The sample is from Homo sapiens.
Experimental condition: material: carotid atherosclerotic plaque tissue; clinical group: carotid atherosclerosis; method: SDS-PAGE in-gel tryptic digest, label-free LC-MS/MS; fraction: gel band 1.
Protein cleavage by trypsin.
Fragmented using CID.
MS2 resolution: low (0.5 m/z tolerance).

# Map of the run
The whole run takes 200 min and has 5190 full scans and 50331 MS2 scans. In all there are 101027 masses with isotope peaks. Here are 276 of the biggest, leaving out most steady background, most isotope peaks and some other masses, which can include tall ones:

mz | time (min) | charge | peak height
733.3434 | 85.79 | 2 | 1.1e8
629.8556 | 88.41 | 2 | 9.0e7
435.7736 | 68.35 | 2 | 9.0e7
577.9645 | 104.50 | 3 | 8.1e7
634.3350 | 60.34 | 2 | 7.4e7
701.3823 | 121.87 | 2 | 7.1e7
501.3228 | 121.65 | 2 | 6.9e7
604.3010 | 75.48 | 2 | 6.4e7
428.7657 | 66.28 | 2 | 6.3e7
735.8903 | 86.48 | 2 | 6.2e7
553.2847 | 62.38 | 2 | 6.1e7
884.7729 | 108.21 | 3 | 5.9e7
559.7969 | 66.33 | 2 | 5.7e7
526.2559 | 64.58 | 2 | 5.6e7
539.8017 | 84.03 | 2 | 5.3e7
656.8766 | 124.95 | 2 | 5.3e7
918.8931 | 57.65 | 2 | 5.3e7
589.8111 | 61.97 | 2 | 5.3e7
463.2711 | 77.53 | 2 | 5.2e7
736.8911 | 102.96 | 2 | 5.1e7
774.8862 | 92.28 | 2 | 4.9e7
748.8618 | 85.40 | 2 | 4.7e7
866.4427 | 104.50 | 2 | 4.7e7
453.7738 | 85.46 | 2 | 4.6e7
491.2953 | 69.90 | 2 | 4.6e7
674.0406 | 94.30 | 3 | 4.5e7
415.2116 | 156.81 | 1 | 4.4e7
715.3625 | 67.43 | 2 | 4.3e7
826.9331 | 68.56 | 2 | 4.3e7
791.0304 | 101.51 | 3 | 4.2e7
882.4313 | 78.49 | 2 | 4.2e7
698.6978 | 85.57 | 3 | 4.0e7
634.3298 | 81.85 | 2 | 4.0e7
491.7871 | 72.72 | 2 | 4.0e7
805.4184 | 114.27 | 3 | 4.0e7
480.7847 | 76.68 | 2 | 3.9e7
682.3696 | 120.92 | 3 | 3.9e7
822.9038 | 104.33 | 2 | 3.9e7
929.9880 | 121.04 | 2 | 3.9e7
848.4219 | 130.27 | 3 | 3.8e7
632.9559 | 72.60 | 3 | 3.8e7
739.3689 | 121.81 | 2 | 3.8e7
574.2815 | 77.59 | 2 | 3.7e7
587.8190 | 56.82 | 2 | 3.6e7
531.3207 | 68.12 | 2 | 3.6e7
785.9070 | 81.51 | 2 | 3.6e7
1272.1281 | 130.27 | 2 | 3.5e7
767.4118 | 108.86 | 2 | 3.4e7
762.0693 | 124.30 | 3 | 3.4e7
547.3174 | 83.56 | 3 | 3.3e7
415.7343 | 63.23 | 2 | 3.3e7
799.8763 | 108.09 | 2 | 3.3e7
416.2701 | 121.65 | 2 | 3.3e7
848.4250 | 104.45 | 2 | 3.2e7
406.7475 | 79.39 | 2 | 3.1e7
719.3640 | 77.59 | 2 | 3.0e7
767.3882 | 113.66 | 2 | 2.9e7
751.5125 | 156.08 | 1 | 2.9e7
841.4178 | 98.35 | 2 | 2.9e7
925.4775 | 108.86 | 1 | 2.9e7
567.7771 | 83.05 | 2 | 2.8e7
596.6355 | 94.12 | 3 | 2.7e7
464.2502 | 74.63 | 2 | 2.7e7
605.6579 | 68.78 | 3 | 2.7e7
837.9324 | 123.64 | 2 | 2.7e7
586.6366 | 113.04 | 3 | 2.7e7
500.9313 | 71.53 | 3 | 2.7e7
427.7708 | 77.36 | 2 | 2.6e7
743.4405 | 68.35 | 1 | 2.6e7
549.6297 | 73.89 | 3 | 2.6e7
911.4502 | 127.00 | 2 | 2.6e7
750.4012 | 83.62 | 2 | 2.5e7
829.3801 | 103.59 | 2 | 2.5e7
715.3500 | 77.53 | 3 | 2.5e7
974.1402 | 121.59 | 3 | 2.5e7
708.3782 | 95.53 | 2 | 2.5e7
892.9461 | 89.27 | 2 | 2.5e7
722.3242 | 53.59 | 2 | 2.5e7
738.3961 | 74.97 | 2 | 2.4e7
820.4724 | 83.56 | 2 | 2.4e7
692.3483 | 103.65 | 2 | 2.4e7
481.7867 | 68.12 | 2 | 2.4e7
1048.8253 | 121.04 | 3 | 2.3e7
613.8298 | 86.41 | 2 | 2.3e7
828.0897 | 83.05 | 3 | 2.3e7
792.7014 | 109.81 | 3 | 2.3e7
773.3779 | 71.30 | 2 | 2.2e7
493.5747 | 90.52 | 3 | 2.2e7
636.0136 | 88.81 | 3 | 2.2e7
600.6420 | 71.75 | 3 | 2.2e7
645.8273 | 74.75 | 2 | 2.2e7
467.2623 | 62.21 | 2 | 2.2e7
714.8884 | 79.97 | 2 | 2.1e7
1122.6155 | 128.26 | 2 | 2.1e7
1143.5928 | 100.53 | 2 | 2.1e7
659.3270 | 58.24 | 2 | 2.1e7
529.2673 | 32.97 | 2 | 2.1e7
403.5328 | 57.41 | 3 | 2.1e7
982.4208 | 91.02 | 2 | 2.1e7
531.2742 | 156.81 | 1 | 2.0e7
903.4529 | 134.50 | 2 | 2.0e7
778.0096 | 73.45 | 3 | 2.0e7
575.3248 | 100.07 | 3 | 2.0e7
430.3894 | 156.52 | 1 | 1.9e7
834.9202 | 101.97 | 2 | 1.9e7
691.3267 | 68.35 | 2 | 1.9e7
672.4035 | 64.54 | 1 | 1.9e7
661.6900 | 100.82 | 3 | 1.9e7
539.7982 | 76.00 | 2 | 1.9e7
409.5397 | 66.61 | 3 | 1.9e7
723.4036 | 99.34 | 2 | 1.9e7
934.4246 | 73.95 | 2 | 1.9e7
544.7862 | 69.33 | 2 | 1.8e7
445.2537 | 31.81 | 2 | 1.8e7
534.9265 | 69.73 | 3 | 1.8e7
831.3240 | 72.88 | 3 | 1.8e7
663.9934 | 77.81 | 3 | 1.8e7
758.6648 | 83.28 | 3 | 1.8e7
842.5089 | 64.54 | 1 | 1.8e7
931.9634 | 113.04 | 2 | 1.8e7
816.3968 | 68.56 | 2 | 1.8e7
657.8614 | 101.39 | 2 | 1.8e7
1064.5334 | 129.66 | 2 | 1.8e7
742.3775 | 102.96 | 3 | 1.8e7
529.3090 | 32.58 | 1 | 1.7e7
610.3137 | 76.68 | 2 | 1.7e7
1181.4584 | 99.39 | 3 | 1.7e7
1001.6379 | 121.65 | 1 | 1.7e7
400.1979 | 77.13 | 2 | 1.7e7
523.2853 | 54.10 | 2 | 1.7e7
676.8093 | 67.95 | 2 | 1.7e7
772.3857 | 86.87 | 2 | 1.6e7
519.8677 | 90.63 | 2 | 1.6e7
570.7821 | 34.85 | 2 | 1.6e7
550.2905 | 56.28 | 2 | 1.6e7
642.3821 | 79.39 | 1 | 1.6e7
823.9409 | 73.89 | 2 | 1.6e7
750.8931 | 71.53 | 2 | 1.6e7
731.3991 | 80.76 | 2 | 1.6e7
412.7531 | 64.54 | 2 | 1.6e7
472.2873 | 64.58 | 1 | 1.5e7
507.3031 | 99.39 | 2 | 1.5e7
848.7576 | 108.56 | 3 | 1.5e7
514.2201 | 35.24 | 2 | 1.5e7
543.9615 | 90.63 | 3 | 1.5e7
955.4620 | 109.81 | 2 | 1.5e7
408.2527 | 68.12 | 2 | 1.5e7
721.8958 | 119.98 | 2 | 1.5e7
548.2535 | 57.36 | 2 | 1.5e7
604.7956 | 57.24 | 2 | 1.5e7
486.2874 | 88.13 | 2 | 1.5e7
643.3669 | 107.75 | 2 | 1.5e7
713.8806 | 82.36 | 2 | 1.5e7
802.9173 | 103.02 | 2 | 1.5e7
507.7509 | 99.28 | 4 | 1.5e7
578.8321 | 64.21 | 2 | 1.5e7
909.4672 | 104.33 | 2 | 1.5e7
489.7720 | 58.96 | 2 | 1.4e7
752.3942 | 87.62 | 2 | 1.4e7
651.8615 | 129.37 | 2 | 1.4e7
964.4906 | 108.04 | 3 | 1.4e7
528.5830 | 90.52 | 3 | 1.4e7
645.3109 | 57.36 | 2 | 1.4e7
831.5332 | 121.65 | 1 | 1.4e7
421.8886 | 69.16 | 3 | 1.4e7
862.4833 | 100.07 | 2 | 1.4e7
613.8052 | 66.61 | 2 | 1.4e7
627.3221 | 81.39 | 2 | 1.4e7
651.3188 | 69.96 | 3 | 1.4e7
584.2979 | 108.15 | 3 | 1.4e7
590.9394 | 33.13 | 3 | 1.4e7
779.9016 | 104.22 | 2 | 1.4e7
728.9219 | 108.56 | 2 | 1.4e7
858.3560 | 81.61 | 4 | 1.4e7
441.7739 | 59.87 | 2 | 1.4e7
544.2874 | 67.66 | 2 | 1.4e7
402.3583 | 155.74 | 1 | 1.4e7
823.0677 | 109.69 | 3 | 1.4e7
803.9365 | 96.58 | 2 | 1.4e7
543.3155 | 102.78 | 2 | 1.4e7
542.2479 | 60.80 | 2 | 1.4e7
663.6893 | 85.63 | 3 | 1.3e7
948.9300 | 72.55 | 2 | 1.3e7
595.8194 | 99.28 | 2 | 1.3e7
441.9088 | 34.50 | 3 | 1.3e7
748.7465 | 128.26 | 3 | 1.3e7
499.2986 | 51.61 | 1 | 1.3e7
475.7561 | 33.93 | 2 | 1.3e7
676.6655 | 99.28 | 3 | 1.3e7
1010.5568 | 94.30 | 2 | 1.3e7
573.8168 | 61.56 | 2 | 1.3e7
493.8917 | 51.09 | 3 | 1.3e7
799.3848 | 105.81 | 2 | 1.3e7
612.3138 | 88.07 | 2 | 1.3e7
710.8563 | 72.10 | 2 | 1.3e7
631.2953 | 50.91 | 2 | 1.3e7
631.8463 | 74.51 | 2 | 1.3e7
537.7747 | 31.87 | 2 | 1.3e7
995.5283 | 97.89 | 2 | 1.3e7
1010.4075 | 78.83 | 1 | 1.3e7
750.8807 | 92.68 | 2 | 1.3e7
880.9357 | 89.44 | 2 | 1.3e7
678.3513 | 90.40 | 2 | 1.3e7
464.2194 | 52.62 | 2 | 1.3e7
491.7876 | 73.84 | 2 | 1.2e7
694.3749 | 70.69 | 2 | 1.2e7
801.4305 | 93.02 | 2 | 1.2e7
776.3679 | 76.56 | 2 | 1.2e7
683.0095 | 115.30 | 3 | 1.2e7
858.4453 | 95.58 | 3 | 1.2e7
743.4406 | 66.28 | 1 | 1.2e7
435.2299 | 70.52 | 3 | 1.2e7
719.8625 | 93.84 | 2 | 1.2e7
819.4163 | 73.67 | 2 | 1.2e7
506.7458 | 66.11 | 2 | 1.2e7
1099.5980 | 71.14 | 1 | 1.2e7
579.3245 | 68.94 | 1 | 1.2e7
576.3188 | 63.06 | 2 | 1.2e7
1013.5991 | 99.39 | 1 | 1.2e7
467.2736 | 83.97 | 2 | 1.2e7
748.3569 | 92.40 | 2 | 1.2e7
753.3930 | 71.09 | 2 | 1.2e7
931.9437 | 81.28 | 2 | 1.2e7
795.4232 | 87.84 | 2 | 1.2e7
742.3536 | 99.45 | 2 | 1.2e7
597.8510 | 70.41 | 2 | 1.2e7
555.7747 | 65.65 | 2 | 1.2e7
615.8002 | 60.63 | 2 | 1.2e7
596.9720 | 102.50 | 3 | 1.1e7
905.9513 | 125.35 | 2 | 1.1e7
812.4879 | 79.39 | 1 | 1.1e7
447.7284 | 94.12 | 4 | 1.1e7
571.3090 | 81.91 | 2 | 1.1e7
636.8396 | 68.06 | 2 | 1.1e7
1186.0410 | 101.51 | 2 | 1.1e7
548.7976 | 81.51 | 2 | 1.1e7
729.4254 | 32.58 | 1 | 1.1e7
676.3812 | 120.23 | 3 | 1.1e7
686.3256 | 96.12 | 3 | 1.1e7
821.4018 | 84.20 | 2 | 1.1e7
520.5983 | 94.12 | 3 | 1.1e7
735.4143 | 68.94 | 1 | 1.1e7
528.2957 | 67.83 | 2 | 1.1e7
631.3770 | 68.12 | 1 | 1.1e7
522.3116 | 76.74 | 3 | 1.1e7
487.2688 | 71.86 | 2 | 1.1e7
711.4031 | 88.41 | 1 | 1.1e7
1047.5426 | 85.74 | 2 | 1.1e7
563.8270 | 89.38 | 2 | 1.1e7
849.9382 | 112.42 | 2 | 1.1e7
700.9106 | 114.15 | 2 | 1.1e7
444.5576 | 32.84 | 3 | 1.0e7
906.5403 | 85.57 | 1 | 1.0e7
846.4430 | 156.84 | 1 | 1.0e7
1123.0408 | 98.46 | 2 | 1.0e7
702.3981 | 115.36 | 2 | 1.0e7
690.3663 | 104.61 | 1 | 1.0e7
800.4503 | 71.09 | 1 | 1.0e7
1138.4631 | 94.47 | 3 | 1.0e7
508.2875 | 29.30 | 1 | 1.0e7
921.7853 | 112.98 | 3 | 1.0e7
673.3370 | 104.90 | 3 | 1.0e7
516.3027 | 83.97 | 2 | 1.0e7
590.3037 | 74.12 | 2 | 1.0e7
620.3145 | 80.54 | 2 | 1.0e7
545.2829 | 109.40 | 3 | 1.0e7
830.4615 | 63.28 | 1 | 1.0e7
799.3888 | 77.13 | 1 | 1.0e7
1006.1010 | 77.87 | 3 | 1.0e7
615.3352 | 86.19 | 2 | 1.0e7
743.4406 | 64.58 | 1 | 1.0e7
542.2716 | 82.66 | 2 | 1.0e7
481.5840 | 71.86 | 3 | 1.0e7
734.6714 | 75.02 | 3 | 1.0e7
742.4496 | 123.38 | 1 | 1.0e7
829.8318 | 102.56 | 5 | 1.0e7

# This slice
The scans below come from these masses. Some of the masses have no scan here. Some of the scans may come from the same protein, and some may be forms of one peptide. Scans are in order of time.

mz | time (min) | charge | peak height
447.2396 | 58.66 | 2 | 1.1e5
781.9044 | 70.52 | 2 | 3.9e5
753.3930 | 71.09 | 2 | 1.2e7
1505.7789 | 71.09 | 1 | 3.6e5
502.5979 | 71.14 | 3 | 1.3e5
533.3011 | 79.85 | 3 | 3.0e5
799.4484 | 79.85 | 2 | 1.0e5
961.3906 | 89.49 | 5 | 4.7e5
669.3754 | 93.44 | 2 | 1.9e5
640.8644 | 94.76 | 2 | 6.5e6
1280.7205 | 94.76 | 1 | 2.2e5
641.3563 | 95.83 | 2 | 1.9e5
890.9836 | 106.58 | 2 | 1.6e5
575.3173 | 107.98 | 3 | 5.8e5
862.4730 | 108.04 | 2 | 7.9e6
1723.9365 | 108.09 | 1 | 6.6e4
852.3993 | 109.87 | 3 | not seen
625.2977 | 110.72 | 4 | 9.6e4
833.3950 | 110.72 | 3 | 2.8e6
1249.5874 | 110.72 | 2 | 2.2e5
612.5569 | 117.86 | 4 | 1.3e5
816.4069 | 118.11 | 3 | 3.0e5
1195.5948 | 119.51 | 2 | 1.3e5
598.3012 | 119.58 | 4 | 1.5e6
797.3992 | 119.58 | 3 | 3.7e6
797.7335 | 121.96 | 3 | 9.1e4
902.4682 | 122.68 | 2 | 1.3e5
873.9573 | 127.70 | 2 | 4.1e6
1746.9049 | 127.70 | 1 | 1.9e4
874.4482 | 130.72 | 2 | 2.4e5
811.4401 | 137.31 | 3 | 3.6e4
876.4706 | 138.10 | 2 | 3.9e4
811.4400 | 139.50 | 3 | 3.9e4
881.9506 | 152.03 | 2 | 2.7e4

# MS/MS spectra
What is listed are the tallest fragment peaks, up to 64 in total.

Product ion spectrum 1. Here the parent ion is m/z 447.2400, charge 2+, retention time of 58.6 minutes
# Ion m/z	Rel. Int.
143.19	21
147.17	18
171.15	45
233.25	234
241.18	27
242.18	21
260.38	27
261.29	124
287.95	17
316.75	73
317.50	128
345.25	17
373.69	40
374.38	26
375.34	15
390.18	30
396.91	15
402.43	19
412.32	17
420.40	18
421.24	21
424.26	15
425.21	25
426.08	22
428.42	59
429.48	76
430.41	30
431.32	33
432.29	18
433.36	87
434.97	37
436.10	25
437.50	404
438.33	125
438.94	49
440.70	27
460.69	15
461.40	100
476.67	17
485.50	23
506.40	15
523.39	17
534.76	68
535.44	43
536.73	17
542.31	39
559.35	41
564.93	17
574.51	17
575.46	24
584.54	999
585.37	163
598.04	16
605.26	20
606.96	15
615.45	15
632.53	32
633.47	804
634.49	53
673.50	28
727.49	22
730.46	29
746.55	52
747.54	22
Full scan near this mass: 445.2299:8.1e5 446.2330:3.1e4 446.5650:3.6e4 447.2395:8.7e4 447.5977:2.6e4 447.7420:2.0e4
Proposed sequence: FLD(cam)SNIK, 90%
Ions assigned:
233.25  a2
260.38  y2
261.29  b2
317.50  y5²⁺
374.38  y3
433.36  b3
461.40  y4
633.47  y5
730.46  b6-NH3
746.55  y6
747.54  b6

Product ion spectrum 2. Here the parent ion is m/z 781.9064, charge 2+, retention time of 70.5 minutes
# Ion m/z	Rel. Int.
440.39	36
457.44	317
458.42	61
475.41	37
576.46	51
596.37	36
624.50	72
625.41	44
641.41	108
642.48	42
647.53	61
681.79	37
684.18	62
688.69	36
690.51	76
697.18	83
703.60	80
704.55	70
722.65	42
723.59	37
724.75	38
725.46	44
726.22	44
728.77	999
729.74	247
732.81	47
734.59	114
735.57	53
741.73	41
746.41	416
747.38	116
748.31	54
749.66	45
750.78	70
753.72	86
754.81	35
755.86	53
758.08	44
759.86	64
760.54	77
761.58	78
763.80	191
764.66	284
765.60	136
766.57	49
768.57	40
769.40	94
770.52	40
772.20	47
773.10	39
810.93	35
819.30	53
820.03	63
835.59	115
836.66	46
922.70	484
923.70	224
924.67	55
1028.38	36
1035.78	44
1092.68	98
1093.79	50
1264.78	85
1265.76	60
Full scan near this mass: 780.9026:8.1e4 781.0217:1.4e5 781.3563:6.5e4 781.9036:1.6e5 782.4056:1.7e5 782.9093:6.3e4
Proposed sequence: IGQD(cam)GISTSATTNLK, 85%
Ions assigned:
457.44  y4-H2O
475.41  y4
576.46  y5
624.50  b6-NH3
641.41  b6
642.48  b6 M+1
647.53  y6
697.18  y13²⁺
725.46  y14²⁺
734.59  y7
735.57  y7 M+1
835.59  y8
836.66  y8 M+1
922.70  y9
923.70  y9 M+1
1035.78  y10
1092.68  y11
1093.79  y11 M+1
1264.78  y12
1265.76  y12 M+1

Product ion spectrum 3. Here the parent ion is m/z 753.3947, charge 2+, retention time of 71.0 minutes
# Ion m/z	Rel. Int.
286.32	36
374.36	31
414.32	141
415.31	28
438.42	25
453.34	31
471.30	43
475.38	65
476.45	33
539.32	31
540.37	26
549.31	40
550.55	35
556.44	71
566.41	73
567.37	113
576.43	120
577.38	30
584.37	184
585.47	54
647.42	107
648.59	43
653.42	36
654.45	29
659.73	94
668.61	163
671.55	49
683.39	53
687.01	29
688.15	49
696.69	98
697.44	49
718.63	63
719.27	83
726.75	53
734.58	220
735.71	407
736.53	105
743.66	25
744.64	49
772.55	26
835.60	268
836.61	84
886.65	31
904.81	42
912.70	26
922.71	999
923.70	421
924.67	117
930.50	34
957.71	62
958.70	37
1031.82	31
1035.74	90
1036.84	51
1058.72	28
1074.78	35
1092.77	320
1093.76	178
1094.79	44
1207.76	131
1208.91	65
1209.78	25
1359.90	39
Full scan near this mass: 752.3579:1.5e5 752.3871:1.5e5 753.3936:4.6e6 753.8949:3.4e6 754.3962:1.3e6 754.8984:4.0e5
Against scan 2, the neutral mass is about 57.02 Da lighter. Recurring here: scan 2's y4, y5, y6, y7, y8, y9, y10 and y11. Moved by the same mass, divided by the ion's charge: scan 2's b6 to 584.37, y12 to 1207.76, y13²⁺ to 668.61.
Proposed sequence: IGQDGISTSATTNLK, 99%
Ions assigned:
374.36  y3
414.32  b4
415.31  b4 M+1
453.34  b5-H2O
471.30  b5
475.38  y4
556.44  a6
566.41  b6-H2O
567.37  b6-NH3
576.43  y5
577.38  y5 M+1
584.37  b6
585.47  b6 M+1
647.42  y6
648.59  y6 M+1
653.42  b7-H2O
659.73  y13-H2O²⁺
668.61  y13²⁺
671.55  b7
734.58  y7
772.55  b8
835.60  y8
836.61  y8 M+1
912.70  b10-H2O
922.71  y9
923.70  y9 M+1
930.50  b10
1035.74  y10
1036.84  y10 M+1
1074.78  y11-H2O
1092.77  y11
1093.76  y11 M+1
1207.76  y12
1208.91  y12 M+1
1359.90  b14

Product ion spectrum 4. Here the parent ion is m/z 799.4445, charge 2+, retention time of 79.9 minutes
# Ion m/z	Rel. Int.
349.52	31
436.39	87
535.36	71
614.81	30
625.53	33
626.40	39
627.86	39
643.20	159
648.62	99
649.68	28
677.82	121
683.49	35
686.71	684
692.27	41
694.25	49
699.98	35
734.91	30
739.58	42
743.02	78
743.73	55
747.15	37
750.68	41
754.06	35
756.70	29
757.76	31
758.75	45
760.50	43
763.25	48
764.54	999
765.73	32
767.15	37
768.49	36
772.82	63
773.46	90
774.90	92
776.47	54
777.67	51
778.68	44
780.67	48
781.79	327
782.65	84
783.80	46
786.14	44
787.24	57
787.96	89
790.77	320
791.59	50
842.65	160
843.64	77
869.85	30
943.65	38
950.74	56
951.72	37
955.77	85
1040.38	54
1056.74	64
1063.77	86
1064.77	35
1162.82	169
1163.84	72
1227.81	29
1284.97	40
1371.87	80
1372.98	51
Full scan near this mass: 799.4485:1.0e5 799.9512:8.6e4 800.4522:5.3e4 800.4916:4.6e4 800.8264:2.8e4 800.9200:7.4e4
Proposed sequence: LLSGGNTLH(cam)LVSTTK, 90%
Ions assigned:
436.39  y4
535.36  y5
626.40  b7-NH3
643.20  y12²⁺
648.62  y6
649.68  y6 M+1
686.71  y13²⁺
739.58  b8-NH3
743.02  y14²⁺
756.70  b8
790.77  p-H2O²⁺
842.65  y7
843.64  y7 M+1
950.74  b9
951.72  b9 M+1
955.77  y8
1056.74  y9
1063.77  b10
1064.77  b10 M+1
1162.82  b11
1163.84  b11 M+1
1227.81  y11
1284.97  y12
1371.87  y13
1372.98  y13 M+1

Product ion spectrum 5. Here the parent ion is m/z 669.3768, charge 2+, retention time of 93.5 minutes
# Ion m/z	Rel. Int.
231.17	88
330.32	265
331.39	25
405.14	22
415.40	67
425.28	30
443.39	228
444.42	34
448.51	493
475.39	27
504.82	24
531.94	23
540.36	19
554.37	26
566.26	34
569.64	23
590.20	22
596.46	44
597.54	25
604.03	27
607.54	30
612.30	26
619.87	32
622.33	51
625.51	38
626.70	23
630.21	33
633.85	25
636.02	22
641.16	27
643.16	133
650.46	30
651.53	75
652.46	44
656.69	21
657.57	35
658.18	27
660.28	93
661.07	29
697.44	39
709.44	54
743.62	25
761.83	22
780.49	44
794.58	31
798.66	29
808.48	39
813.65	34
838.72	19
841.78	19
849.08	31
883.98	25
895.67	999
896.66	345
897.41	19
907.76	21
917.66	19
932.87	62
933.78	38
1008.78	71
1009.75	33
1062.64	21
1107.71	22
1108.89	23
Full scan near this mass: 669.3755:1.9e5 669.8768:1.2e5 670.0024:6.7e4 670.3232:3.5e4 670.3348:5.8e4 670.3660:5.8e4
Proposed sequence: TEVIPPLIE(cam)NR, 70%
Ions assigned:
231.17  b2
330.32  b3
415.40  a4
425.28  b4-H2O
443.39  b4
444.42  b4 M+1
448.51  y7²⁺
475.39  y3
540.36  b5
660.28  p-H2O²⁺
780.49  y6-H2O
798.66  y6
895.67  y7
896.66  y7 M+1
1008.78  y8
1009.75  y8 M+1
1107.71  y9

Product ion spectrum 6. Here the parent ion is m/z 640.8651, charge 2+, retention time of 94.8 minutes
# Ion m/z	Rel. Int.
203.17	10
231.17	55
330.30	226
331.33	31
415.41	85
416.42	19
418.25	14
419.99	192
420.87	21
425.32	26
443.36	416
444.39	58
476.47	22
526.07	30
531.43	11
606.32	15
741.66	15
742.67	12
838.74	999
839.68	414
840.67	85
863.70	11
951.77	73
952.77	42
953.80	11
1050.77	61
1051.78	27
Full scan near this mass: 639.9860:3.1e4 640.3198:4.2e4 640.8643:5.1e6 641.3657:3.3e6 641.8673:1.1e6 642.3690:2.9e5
Proposed sequence: TEVIPPLIENR, 99%
Ions assigned:
231.17  b2
330.30  b3
415.41  a4
418.25  y3
419.99  y7²⁺
425.32  b4-H2O
443.36  b4
444.39  b4 M+1
476.47  y8²⁺
526.07  y9²⁺
531.43  y4
838.74  y7
839.68  y7 M+1
863.70  b8
951.77  y8
952.77  y8 M+1
1050.77  y9
1051.78  y9 M+1

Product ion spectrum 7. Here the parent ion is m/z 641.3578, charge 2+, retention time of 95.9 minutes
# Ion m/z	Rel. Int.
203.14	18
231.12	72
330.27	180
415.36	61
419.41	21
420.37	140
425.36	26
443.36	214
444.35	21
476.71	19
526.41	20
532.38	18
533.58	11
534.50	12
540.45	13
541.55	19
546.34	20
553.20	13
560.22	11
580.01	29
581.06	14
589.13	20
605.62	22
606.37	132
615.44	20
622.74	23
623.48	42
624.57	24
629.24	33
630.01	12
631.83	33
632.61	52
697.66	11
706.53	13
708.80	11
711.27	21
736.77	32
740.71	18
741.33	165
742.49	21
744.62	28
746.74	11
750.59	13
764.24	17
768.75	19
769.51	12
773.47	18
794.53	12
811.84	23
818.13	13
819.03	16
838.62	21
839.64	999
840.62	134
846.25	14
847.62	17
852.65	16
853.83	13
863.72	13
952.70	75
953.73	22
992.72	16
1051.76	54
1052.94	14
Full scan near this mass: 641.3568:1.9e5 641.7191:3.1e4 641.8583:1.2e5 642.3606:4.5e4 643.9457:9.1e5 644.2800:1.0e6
Against scan 6, the neutral mass is about 0.99 Da heavier. Shared peaks include scan 6's b2, b3, b4, y7²⁺ and y9²⁺.
Proposed sequence: TEVIPPLIEN(deam)R, 90%
Ions assigned:
231.12  b2
330.27  b3
415.36  a4
419.41  y3
420.37  y7²⁺
425.36  b4-H2O
443.36  b4
444.35  b4 M+1
526.41  y9²⁺
632.61  p-H2O²⁺
839.64  y7
840.62  y7 M+1
952.70  y8
953.73  y8 M+1
1051.76  y9
1052.94  y9 M+1

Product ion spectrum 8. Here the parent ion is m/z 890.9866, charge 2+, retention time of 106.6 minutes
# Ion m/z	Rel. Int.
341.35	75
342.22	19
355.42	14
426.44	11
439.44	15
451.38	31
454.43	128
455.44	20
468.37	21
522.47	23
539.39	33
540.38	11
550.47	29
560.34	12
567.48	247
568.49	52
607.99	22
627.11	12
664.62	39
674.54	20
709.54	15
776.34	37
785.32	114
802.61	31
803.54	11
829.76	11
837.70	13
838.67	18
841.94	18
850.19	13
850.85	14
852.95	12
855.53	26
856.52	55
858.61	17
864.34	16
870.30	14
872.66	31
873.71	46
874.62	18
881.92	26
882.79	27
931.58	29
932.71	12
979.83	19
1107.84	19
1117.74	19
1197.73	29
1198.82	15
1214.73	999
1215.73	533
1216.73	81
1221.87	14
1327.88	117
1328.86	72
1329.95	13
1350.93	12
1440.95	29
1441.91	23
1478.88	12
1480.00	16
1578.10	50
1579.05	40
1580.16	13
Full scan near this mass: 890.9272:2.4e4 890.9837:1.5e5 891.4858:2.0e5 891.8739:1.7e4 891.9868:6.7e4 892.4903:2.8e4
Proposed sequence: not identified

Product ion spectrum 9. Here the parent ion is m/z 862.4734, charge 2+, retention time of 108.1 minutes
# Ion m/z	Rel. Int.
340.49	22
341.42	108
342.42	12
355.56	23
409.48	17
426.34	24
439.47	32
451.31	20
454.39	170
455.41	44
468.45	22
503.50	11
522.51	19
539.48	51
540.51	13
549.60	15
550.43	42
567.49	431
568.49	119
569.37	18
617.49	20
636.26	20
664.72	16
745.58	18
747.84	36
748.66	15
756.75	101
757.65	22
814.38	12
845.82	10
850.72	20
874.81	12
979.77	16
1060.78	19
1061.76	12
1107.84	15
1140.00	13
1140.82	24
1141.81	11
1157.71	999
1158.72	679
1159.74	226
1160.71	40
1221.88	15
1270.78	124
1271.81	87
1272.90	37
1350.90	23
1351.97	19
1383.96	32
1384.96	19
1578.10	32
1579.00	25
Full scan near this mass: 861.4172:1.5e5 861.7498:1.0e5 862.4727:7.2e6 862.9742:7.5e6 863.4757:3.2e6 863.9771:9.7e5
Proposed sequence: IVQILPWEQNEQVK, 99%
Ions assigned:
341.42  b3
426.34  a4
454.39  b4
455.41  b4 M+1
539.48  a5
550.43  b5-NH3
567.49  b5
568.49  b5 M+1
617.49  y5
636.26  y10²⁺
745.58  y6
756.75  y12²⁺
850.72  b7
1140.82  y9-NH3
1141.81  y9-NH3 M+1
1157.71  y9
1158.72  y9 M+1
1270.78  y10
1271.81  y10 M+1
1350.90  b11
1351.97  b11 M+1
1383.96  y11
1384.96  y11 M+1
1578.10  b13
1579.00  b13 M+1

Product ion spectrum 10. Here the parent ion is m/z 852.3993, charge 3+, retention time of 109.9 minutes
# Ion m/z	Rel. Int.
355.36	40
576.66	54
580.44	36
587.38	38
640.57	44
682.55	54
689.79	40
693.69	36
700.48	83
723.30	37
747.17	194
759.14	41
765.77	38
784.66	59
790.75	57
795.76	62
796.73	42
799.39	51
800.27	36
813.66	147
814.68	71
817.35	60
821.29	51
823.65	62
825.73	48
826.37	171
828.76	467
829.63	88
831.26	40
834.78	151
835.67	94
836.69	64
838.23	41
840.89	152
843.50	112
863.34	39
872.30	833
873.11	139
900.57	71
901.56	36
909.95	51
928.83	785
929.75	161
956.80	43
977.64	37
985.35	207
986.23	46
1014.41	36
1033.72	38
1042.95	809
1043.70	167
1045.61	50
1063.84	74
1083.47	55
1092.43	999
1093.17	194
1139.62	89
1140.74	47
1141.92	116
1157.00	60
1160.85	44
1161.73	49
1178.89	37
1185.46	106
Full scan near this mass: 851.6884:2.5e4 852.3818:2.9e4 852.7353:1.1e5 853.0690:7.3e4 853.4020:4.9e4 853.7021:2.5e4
Proposed sequence: ADSVVDLLSYNVQGSGETTYDH(cam)K, 35%; alternatively ADSVVDLLSYNVQGSGETTYD(cam)HK, 30%; alternatively ADSVVDLLSYNVQGSGE(cam)TTYDHK, 5%
Same sequence; the site is what is uncertain.
Ions assigned under the best match:
355.36  b4-H2O
587.38  b6
640.57  y11²⁺
682.55  b7-H2O
700.48  b7
747.17  y13²⁺
813.66  b8
814.68  b8 M+1
828.76  y14²⁺
872.30  y15²⁺
900.57  b9
901.56  b9 M+1
928.83  y16²⁺
985.35  y17²⁺
1042.95  y18²⁺
1063.84  b10
1092.43  y19²⁺
1141.92  y20²⁺
1185.46  y21²⁺

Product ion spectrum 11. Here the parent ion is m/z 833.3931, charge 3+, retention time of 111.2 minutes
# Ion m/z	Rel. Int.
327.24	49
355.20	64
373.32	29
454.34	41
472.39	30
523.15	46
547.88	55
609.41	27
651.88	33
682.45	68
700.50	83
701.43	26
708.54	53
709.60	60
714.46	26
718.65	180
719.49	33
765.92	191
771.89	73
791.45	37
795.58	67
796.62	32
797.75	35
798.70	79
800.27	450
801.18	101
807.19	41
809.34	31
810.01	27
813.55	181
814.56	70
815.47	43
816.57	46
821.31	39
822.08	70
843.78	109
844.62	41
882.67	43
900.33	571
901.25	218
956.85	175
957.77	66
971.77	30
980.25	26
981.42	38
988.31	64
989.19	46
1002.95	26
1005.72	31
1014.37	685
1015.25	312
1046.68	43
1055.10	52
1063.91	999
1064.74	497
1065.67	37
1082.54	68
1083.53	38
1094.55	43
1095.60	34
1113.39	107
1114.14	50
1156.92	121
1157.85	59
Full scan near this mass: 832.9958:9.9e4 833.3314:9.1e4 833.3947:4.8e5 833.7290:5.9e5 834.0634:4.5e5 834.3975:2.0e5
Proposed sequence: ADSVVDLLSYNVQGSGETTYDHK, 90%
Ions assigned:
373.32  b4
454.34  b5-H2O
472.39  b5
682.45  b7-H2O
700.50  b7
701.43  b7 M+1
718.65  y13²⁺
795.58  b8-H2O
796.62  b8-H2O M+1
800.27  y14²⁺
813.55  b8
814.56  b8 M+1
843.78  y15²⁺
900.33  y16²⁺
956.85  y17²⁺
1014.37  y18²⁺
1063.91  y19²⁺
1094.55  y10
1095.60  y10 M+1
1113.39  y20²⁺
1156.92  y21²⁺

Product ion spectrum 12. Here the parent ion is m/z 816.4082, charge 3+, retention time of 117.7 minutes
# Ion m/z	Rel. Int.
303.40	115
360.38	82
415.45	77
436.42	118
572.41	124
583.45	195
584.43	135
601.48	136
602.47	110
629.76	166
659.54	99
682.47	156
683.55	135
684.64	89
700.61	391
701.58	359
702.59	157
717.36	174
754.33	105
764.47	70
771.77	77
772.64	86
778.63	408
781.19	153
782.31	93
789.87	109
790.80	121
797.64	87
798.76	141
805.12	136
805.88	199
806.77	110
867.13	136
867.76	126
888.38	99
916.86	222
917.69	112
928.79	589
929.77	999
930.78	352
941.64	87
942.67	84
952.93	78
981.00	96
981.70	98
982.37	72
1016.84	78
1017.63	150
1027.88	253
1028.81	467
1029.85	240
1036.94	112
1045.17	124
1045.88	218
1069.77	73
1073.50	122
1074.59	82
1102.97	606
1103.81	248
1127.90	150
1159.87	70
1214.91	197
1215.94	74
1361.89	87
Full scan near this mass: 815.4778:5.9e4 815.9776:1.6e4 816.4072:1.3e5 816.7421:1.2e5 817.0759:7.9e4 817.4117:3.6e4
Proposed sequence: DKDQEVLLQTFLD(cam)DASPGDKR, 30%; alternatively DKDQEVLLQTFLDD(cam)ASPGDKR, 30%; alternatively DKDQE(cam)VLLQTFLDDASPGDKR, 10%
Same sequence; the site is what is uncertain.
Ions assigned under the best match:
303.40  y2
572.41  y5
659.54  b11²⁺ or y6
754.33  y13²⁺
867.13  y15²⁺
916.86  y16²⁺
929.77  b16-H2O²⁺
941.64  b8
981.00  y17²⁺
1017.63  y9
1045.17  y18²⁺
1069.77  b9
1073.50  b19²⁺
1102.97  y19²⁺

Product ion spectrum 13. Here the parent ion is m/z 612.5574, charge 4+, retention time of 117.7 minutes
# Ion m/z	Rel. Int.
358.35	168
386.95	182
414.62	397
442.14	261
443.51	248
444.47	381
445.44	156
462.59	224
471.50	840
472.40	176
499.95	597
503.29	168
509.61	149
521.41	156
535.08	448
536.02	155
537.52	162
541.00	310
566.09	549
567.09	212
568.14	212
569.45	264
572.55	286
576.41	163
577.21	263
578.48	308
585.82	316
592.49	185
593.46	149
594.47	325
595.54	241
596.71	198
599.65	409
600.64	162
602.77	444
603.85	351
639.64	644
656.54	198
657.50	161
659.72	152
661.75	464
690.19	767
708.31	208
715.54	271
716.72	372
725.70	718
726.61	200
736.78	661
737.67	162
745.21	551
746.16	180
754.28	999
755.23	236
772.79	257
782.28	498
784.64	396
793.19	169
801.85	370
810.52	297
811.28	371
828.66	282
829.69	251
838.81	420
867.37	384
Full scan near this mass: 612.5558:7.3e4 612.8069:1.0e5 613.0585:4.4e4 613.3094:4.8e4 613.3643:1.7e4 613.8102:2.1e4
Proposed sequence: DKDQEVLLQTFLD(cam)DASPGDKR, 35%; alternatively DKDQEVLLQTFLDD(cam)ASPGDKR, 15%; alternatively DKDQEVLLQTFLDDASPGD(cam)KR, 15%
Same sequence; the site is what is uncertain.
Ions assigned under the best match:
358.35  b6²⁺
471.50  b8²⁺
566.09  y10²⁺
578.48  y15³⁺
585.82  b10²⁺
639.64  y11²⁺
690.19  y12²⁺
754.28  y13²⁺
801.85  b13²⁺
810.52  y14²⁺ or b7-H2O
867.37  y15²⁺

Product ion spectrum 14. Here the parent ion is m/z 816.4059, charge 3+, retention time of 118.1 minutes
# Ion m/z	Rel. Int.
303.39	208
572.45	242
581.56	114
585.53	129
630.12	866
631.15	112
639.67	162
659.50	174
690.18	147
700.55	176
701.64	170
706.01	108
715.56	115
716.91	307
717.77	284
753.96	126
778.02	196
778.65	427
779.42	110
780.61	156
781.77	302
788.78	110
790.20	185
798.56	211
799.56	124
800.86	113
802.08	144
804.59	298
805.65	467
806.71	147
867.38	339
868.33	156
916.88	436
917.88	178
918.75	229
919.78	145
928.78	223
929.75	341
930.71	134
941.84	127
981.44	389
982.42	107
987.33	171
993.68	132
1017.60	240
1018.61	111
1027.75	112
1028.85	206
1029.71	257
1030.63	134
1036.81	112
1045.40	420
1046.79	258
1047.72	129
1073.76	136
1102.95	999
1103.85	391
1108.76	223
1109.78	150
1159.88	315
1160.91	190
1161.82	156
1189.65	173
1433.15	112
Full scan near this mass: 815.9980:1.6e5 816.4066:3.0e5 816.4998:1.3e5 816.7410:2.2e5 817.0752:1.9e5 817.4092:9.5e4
Proposed sequence: DKDQEVLLQTFLD(cam)DASPGDKR, 40%; alternatively DKDQEVLLQTFLDD(cam)ASPGDKR, 30%
Same sequence; the site is what is uncertain.
Ions assigned under the best match:
303.39  y2
572.45  y5
639.67  y11²⁺
659.50  y6
690.18  y12²⁺
715.56  b6
753.96  y13²⁺
867.38  y15²⁺
916.88  y16²⁺
929.75  b16-H2O²⁺
981.44  y17²⁺
987.33  b17²⁺
1017.60  y9
1018.61  y9 M+1
1045.40  y18²⁺
1102.95  y19²⁺

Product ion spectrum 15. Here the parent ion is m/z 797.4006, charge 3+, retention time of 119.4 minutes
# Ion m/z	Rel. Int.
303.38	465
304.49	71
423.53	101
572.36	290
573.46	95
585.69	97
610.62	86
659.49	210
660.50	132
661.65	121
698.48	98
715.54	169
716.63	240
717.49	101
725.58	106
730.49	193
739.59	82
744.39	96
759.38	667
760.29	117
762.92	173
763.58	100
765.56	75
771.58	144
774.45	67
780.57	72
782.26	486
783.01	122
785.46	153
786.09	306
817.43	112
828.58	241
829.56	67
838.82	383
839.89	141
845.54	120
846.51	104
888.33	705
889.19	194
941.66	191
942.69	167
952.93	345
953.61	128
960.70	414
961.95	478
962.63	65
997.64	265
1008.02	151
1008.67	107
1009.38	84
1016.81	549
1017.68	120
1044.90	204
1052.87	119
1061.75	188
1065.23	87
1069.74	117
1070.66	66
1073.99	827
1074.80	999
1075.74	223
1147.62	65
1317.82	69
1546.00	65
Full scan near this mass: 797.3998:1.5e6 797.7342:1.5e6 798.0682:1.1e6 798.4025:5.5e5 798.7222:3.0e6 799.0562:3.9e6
Proposed sequence: DKDQEVLLQTFLDDASPGDKR, 99%
Ions assigned:
303.38  y2
423.53  y8²⁺
572.36  y5
573.46  y5 M+1
659.49  y6
698.48  b6-NH3
715.54  b6
725.58  y13²⁺
730.49  y7
739.59  b20³⁺
759.38  y20³⁺
782.26  y14²⁺
828.58  b7
838.82  y15²⁺
845.54  y8
888.33  y16²⁺
941.66  b8
952.93  y17²⁺
960.70  y9
1016.81  y18²⁺
1044.90  b19²⁺
1065.23  y19-H2O²⁺
1069.74  b9
1070.66  b9 M+1
1073.99  y19²⁺
1317.82  b11
1546.00  b13

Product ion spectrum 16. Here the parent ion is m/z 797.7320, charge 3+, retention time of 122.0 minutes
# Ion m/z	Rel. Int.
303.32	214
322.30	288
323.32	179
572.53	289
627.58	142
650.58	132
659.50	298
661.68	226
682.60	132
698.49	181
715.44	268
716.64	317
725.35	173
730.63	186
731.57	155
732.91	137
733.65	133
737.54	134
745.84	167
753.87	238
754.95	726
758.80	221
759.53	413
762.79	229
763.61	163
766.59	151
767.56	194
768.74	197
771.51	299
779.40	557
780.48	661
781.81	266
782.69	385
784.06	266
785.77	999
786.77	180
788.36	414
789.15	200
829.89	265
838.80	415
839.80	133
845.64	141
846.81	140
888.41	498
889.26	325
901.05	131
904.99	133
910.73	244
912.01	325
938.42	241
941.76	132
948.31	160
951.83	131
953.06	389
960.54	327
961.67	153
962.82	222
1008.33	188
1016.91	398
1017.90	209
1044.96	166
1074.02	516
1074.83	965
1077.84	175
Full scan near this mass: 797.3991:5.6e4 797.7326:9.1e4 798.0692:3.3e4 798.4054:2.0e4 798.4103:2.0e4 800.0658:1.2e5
Proposed sequence: DKDQEVLLQ(deam)TFLDDASPGDKR, 45%; alternatively DKDQEVLLQTFLDDASPGDKR selected as M+1, 40%
The extra dalton could be deamidation or an isotope peak.
Ions assigned under the best match:
303.32  y2
572.53  y5
659.50  y6
661.68  y12²⁺
698.49  b6-NH3
715.44  b6
716.64  b12²⁺
730.63  y7
759.53  y20³⁺
782.69  y14²⁺
838.80  y15²⁺
845.64  y8
888.41  y16²⁺
910.73  b16²⁺
941.76  b8
953.06  y17²⁺
960.54  y9
961.67  y9 M+1
1016.91  y18²⁺
1044.96  b19²⁺
1074.83  y19²⁺

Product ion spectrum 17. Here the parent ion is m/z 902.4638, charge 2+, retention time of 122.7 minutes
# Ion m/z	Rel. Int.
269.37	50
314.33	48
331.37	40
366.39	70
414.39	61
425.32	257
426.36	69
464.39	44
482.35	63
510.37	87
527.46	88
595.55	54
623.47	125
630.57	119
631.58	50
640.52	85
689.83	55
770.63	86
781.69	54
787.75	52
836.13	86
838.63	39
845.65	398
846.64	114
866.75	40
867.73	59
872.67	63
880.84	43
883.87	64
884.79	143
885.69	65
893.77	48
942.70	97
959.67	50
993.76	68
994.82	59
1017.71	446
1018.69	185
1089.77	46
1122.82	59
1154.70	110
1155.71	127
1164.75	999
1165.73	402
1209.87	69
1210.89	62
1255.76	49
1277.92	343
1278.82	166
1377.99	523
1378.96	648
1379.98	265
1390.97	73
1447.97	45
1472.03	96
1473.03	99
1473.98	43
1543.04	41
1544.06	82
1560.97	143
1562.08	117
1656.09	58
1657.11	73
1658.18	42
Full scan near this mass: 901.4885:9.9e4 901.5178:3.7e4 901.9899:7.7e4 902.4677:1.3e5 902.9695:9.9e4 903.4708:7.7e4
Proposed sequence: IEGNLIFD(cam)PNNYLPK, 90%
Ions assigned:
414.39  b4
510.37  b5-NH3
527.46  b5
623.47  b6-NH3
630.57  y10-H2O²⁺
640.52  b6
770.63  b7-NH3
781.69  y13²⁺
787.75  b7
845.65  y7
846.64  y7 M+1
893.77  p-H2O²⁺
942.70  b8-NH3
959.67  b8
1017.71  y8
1018.69  y8 M+1
1164.75  y9
1165.73  y9 M+1
1277.92  y10
1278.82  y10 M+1
1390.97  y11
1447.97  b12
1543.04  b13-H2O
1544.06  y13-H2O or b13-NH3
1560.97  b13

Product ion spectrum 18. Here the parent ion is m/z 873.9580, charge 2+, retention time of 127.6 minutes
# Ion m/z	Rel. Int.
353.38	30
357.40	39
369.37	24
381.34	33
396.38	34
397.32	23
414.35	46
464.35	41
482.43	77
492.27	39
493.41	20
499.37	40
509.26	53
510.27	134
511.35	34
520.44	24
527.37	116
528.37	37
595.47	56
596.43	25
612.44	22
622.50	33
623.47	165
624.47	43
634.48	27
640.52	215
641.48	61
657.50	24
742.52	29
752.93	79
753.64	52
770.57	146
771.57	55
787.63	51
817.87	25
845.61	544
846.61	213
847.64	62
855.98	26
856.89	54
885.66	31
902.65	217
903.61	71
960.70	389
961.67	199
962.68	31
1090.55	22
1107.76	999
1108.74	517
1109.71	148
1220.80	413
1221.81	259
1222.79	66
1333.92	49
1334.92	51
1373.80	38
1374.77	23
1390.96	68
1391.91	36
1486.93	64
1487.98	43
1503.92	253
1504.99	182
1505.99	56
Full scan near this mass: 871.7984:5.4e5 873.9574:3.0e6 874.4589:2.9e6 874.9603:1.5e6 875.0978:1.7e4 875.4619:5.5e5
Against scan 17, the neutral mass is about 57.01 Da lighter. Recurring here: scan 17's b4, b5, b6, b7 and y7. Shifted by that mass: scan 17's b8 to 902.65, b12 to 1390.96, b13 to 1503.92, y8 to 960.70, y9 to 1107.76.
Proposed sequence: IEGNLIFDPNNYLPK, 99%
Ions assigned:
357.40  y3
396.38  b4-H2O
414.35  b4
499.37  a5
520.44  y4
527.37  b5
528.37  b5 M+1
612.44  a6
622.50  b6-H2O
623.47  b6-NH3
624.47  b6-NH3 M+1
634.48  y5
640.52  b6
641.48  b6 M+1
770.57  b7-NH3
771.57  b7-NH3 M+1
787.63  b7
845.61  y7
846.61  y7 M+1
885.66  b8-NH3
902.65  b8
903.61  b8 M+1
960.70  y8
961.67  y8 M+1
1107.76  y9
1108.74  y9 M+1
1220.80  y10
1221.81  y10 M+1
1333.92  y11
1334.92  y11 M+1
1373.80  b12-NH3
1374.77  b12-NH3 M+1
1390.96  b12
1391.91  b12 M+1
1503.92  b13
1504.99  y13
1505.99  y13 M+1

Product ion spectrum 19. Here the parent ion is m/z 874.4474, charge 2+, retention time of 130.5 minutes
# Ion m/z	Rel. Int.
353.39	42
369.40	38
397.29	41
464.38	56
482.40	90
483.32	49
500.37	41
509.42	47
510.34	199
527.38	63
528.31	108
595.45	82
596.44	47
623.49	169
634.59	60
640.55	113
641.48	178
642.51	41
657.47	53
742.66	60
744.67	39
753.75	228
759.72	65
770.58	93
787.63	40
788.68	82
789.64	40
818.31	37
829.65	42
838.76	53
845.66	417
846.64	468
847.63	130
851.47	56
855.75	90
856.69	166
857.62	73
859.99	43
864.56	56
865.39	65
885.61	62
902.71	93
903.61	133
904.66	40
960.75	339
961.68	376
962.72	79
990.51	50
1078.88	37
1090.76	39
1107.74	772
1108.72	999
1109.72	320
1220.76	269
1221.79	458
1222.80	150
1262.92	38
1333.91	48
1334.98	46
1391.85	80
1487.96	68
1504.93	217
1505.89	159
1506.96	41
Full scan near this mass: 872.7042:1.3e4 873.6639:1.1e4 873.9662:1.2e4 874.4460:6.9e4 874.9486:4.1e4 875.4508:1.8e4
Compared with scan 18, this peptide measures about 0.98 Da heavier. The peaks in common include that scan's b5, b6, b7, b8 and y5.
Proposed sequence: IEGNLIFDPN(deam)NYLPK, 55%; alternatively IEGNLIFDPNN(deam)YLPK, 25%; alternatively IEGN(deam)LIFDPNNYLPK, 10%
Same sequence; the site is what is uncertain.
Ions assigned under the best match:
397.29  b4-NH3
509.42  b5-H2O
510.34  b5-NH3
527.38  b5
623.49  b6-NH3
634.59  y5
640.55  b6
753.75  y13²⁺
770.58  b7-NH3
787.63  b7
818.31  y14²⁺
829.65  y7-NH3
846.64  y7
847.63  y7 M+1
885.61  b8-NH3
902.71  b8
961.68  y8
962.72  y8 M+1
1090.76  y9-H2O
1108.72  y9
1109.72  y9 M+1
1221.79  y10
1222.80  y10 M+1
1391.85  b12
1504.93  b13

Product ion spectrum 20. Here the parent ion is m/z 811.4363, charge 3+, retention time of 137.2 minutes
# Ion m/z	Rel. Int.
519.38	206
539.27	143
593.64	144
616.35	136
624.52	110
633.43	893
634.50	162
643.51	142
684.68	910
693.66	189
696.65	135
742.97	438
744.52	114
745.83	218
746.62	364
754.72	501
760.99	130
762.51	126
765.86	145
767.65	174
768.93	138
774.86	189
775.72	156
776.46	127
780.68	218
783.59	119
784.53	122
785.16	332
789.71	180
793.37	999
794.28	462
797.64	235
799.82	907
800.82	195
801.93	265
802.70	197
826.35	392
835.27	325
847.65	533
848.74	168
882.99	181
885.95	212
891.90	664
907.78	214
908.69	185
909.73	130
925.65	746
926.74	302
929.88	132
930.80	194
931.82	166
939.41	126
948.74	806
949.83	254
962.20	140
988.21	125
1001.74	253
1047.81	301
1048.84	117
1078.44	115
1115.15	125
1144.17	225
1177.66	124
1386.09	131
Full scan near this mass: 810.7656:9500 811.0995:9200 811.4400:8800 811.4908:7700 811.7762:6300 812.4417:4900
Proposed sequence: QTVNLQLQPYSLVTTLNSD(cam)LK, 70%
Ions assigned:
519.38  y4
593.64  b10²⁺
624.52  y11²⁺
633.43  y5
634.50  y5 M+1
684.68  b6 or b12-H2O²⁺
693.66  b12²⁺
742.97  b13²⁺
746.62  y6
754.72  y13²⁺
780.68  b7-NH3
793.37  b14²⁺
797.64  b7
835.27  b15-H2O²⁺
847.65  y7
848.74  y7 M+1
891.90  b16-H2O²⁺
907.78  b8-H2O
925.65  b8
926.74  b8 M+1
939.41  y16²⁺
948.74  y8
949.83  y8 M+1
1047.81  y9
1048.84  y9 M+1
1078.44  b19-H2O²⁺
1386.09  b12

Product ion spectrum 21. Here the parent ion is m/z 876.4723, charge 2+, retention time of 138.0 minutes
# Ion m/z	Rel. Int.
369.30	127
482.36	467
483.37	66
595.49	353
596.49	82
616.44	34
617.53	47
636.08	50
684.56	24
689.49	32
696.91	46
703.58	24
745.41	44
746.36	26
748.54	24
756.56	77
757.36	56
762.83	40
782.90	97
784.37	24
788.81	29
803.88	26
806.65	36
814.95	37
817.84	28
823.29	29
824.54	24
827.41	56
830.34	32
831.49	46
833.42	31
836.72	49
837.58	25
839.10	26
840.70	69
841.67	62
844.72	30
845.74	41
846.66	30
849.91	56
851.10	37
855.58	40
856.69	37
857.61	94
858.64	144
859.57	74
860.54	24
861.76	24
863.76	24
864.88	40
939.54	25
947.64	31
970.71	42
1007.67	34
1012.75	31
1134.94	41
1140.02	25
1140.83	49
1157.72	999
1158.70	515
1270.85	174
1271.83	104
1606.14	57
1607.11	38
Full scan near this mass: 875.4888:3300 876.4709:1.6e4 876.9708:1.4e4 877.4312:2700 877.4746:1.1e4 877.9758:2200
Compared with scan 9, this peptide measures about 28.00 Da heavier. Recurring here: scan 9's y5, y6, y9, y10, y10²⁺ and y12²⁺. Moved by the same mass: scan 9's b3 to 369.30, b4 to 482.36, b5 to 595.49, b13 to 1606.14.
Proposed sequence: (fo)-IVQILPWEQNEQVK, 90%
Ions assigned:
369.30  b3
482.36  b4
483.37  b4 M+1
595.49  b5
596.49  b5 M+1
617.53  y5
636.08  y10²⁺
745.41  y6
746.36  y6 M+1
756.56  y12²⁺
857.61  y7-NH3
1007.67  b8
1157.72  y9
1158.70  y9 M+1
1270.85  y10
1271.83  y10 M+1
1606.14  b13
1607.11  b13 M+1

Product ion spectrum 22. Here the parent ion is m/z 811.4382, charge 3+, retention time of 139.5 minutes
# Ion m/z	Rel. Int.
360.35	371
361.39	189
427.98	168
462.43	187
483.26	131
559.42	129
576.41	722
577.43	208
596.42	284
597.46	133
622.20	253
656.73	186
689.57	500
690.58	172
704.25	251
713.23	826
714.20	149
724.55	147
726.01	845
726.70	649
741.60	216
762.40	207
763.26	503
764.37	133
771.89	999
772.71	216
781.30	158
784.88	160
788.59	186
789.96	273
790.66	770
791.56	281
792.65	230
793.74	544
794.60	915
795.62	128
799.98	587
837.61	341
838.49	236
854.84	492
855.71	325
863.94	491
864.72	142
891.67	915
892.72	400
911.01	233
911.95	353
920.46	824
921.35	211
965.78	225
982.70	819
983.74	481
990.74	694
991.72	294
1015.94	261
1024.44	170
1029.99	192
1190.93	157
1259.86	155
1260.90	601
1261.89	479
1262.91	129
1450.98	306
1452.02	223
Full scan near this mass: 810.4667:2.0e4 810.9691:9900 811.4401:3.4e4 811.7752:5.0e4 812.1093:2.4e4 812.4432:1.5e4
Proposed sequence: (cam)-QTVNLQLQPYSLVTTLNSDLK, 50%
Ions assigned:
427.98  b7²⁺
462.43  y4
559.42  y5-NH3
576.41  y5
577.43  y5 M+1
622.20  b10²⁺
656.73  b11-H2O²⁺
689.57  y6
690.58  y6 M+1
713.23  b12-H2O²⁺
724.55  b6-NH3
726.01  y13²⁺
741.60  b6
771.89  b13²⁺
781.30  y14-H2O²⁺
789.96  y14²⁺
790.66  y7
791.56  y7 M+1
837.61  b7-NH3 or y15-H2O²⁺
891.67  y8
892.72  y8 M+1
920.46  b16-H2O²⁺
982.70  b8
983.74  b8 M+1
990.74  y9
991.72  y9 M+1
1024.44  y18²⁺
1029.99  b18²⁺
1190.93  y11
1450.98  y13
1452.02  y13 M+1

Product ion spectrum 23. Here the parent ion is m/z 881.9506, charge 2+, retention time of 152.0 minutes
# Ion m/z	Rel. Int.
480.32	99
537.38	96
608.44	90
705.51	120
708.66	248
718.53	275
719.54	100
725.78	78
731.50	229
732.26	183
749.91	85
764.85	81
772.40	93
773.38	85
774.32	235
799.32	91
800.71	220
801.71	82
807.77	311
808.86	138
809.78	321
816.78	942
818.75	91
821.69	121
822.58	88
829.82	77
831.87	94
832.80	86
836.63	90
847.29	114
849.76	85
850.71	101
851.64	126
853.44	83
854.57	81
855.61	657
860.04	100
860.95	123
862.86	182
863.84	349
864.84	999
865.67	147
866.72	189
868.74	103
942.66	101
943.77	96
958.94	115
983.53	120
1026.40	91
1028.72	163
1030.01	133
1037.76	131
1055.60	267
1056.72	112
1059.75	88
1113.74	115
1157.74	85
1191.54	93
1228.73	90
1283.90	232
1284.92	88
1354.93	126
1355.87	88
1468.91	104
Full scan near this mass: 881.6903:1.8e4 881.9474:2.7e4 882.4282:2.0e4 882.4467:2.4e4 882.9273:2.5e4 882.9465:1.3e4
Proposed sequence: TNPTGTQELLDIANYL, 75%
Ions assigned:
480.32  y4
708.66  y6
821.69  y7
829.82  b8
942.66  b9
1037.76  b10-H2O
1055.60  b10
1056.72  b10 M+1
1283.90  b12
1284.92  b12 M+1
1354.93  b13
1355.87  b13 M+1
1468.91  b14

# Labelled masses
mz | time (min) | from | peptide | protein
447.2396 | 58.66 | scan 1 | FLD(cam)SNIK | APOB
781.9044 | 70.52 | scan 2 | IGQD(cam)GISTSATTNLK | APOB
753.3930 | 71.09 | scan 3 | IGQDGISTSATTNLK | APOB
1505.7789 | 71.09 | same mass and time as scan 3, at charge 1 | IGQDGISTSATTNLK | APOB
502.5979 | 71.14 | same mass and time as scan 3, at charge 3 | IGQDGISTSATTNLK | APOB
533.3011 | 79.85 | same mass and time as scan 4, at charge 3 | LLSGGNTLH(cam)LVSTTK | APOB
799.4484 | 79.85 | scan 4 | LLSGGNTLH(cam)LVSTTK | APOB
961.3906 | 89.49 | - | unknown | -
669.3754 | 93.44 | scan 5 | TEVIPPLIE(cam)NR (uncertain) | APOB, if the peptide is right
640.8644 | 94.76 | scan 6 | TEVIPPLIENR | APOB
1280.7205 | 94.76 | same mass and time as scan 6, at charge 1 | TEVIPPLIENR | APOB
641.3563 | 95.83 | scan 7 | TEVIPPLIEN(deam)R | APOB
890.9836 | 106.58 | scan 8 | unknown | -
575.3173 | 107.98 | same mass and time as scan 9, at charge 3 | IVQILPWEQNEQVK | APOB
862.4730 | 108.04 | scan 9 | IVQILPWEQNEQVK | APOB
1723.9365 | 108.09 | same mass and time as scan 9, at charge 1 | IVQILPWEQNEQVK | APOB
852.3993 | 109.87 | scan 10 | ADSVVDLLSYNVQGSGETTYDH(cam)K (only a guess) | APOB, if the peptide is right
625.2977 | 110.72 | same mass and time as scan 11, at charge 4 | ADSVVDLLSYNVQGSGETTYDHK | APOB
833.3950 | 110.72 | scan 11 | ADSVVDLLSYNVQGSGETTYDHK | APOB
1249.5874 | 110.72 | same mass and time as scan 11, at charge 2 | ADSVVDLLSYNVQGSGETTYDHK | APOB
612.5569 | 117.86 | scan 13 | DKDQEVLLQTFLD(cam)DASPGDKR (only a guess) | APOB, if the peptide is right
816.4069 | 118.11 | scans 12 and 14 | DKDQEVLLQTFLD(cam)DASPGDKR (only a guess) | APOB, if the peptide is right
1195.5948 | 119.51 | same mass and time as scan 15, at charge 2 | DKDQEVLLQTFLDDASPGDKR | APOB
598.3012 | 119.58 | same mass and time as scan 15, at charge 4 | DKDQEVLLQTFLDDASPGDKR | APOB
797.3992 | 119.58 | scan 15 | DKDQEVLLQTFLDDASPGDKR | APOB
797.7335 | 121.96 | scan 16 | DKDQEVLLQ(deam)TFLDDASPGDKR (uncertain) | APOB
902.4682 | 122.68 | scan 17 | IEGNLIFD(cam)PNNYLPK | APOB
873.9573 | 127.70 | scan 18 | IEGNLIFDPNNYLPK | APOB
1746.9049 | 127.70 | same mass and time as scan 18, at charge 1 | IEGNLIFDPNNYLPK | APOB
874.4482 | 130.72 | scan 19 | IEGNLIFDPN(deam)NYLPK (site uncertain) | APOB
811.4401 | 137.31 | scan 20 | QTVNLQLQPYSLVTTLNSD(cam)LK (uncertain) | APOB, if the peptide is right
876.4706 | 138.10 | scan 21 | (fo)-IVQILPWEQNEQVK | APOB
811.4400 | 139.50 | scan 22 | (cam)-QTVNLQLQPYSLVTTLNSDLK (only a guess) | APOB, if the peptide is right
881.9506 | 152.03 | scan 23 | TNPTGTQELLDIANYL (uncertain) | APOB, if the peptide is right

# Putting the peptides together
- Scans 1, 2, 3, 4, 6, 7, 9, 11, 15, 16, 17, 18, 19 and 21: 8 peptides of Apolipoprotein B-100 (APOB, P04114). These scans cover residues 538-558, 577-590, 655-669, 935-960, 1393-1415, 1430-1436 and 1647-1661 of its 4563 residues. Scans 5, 10, 12, 13, 14, 20, 22 and 23 may belong here too.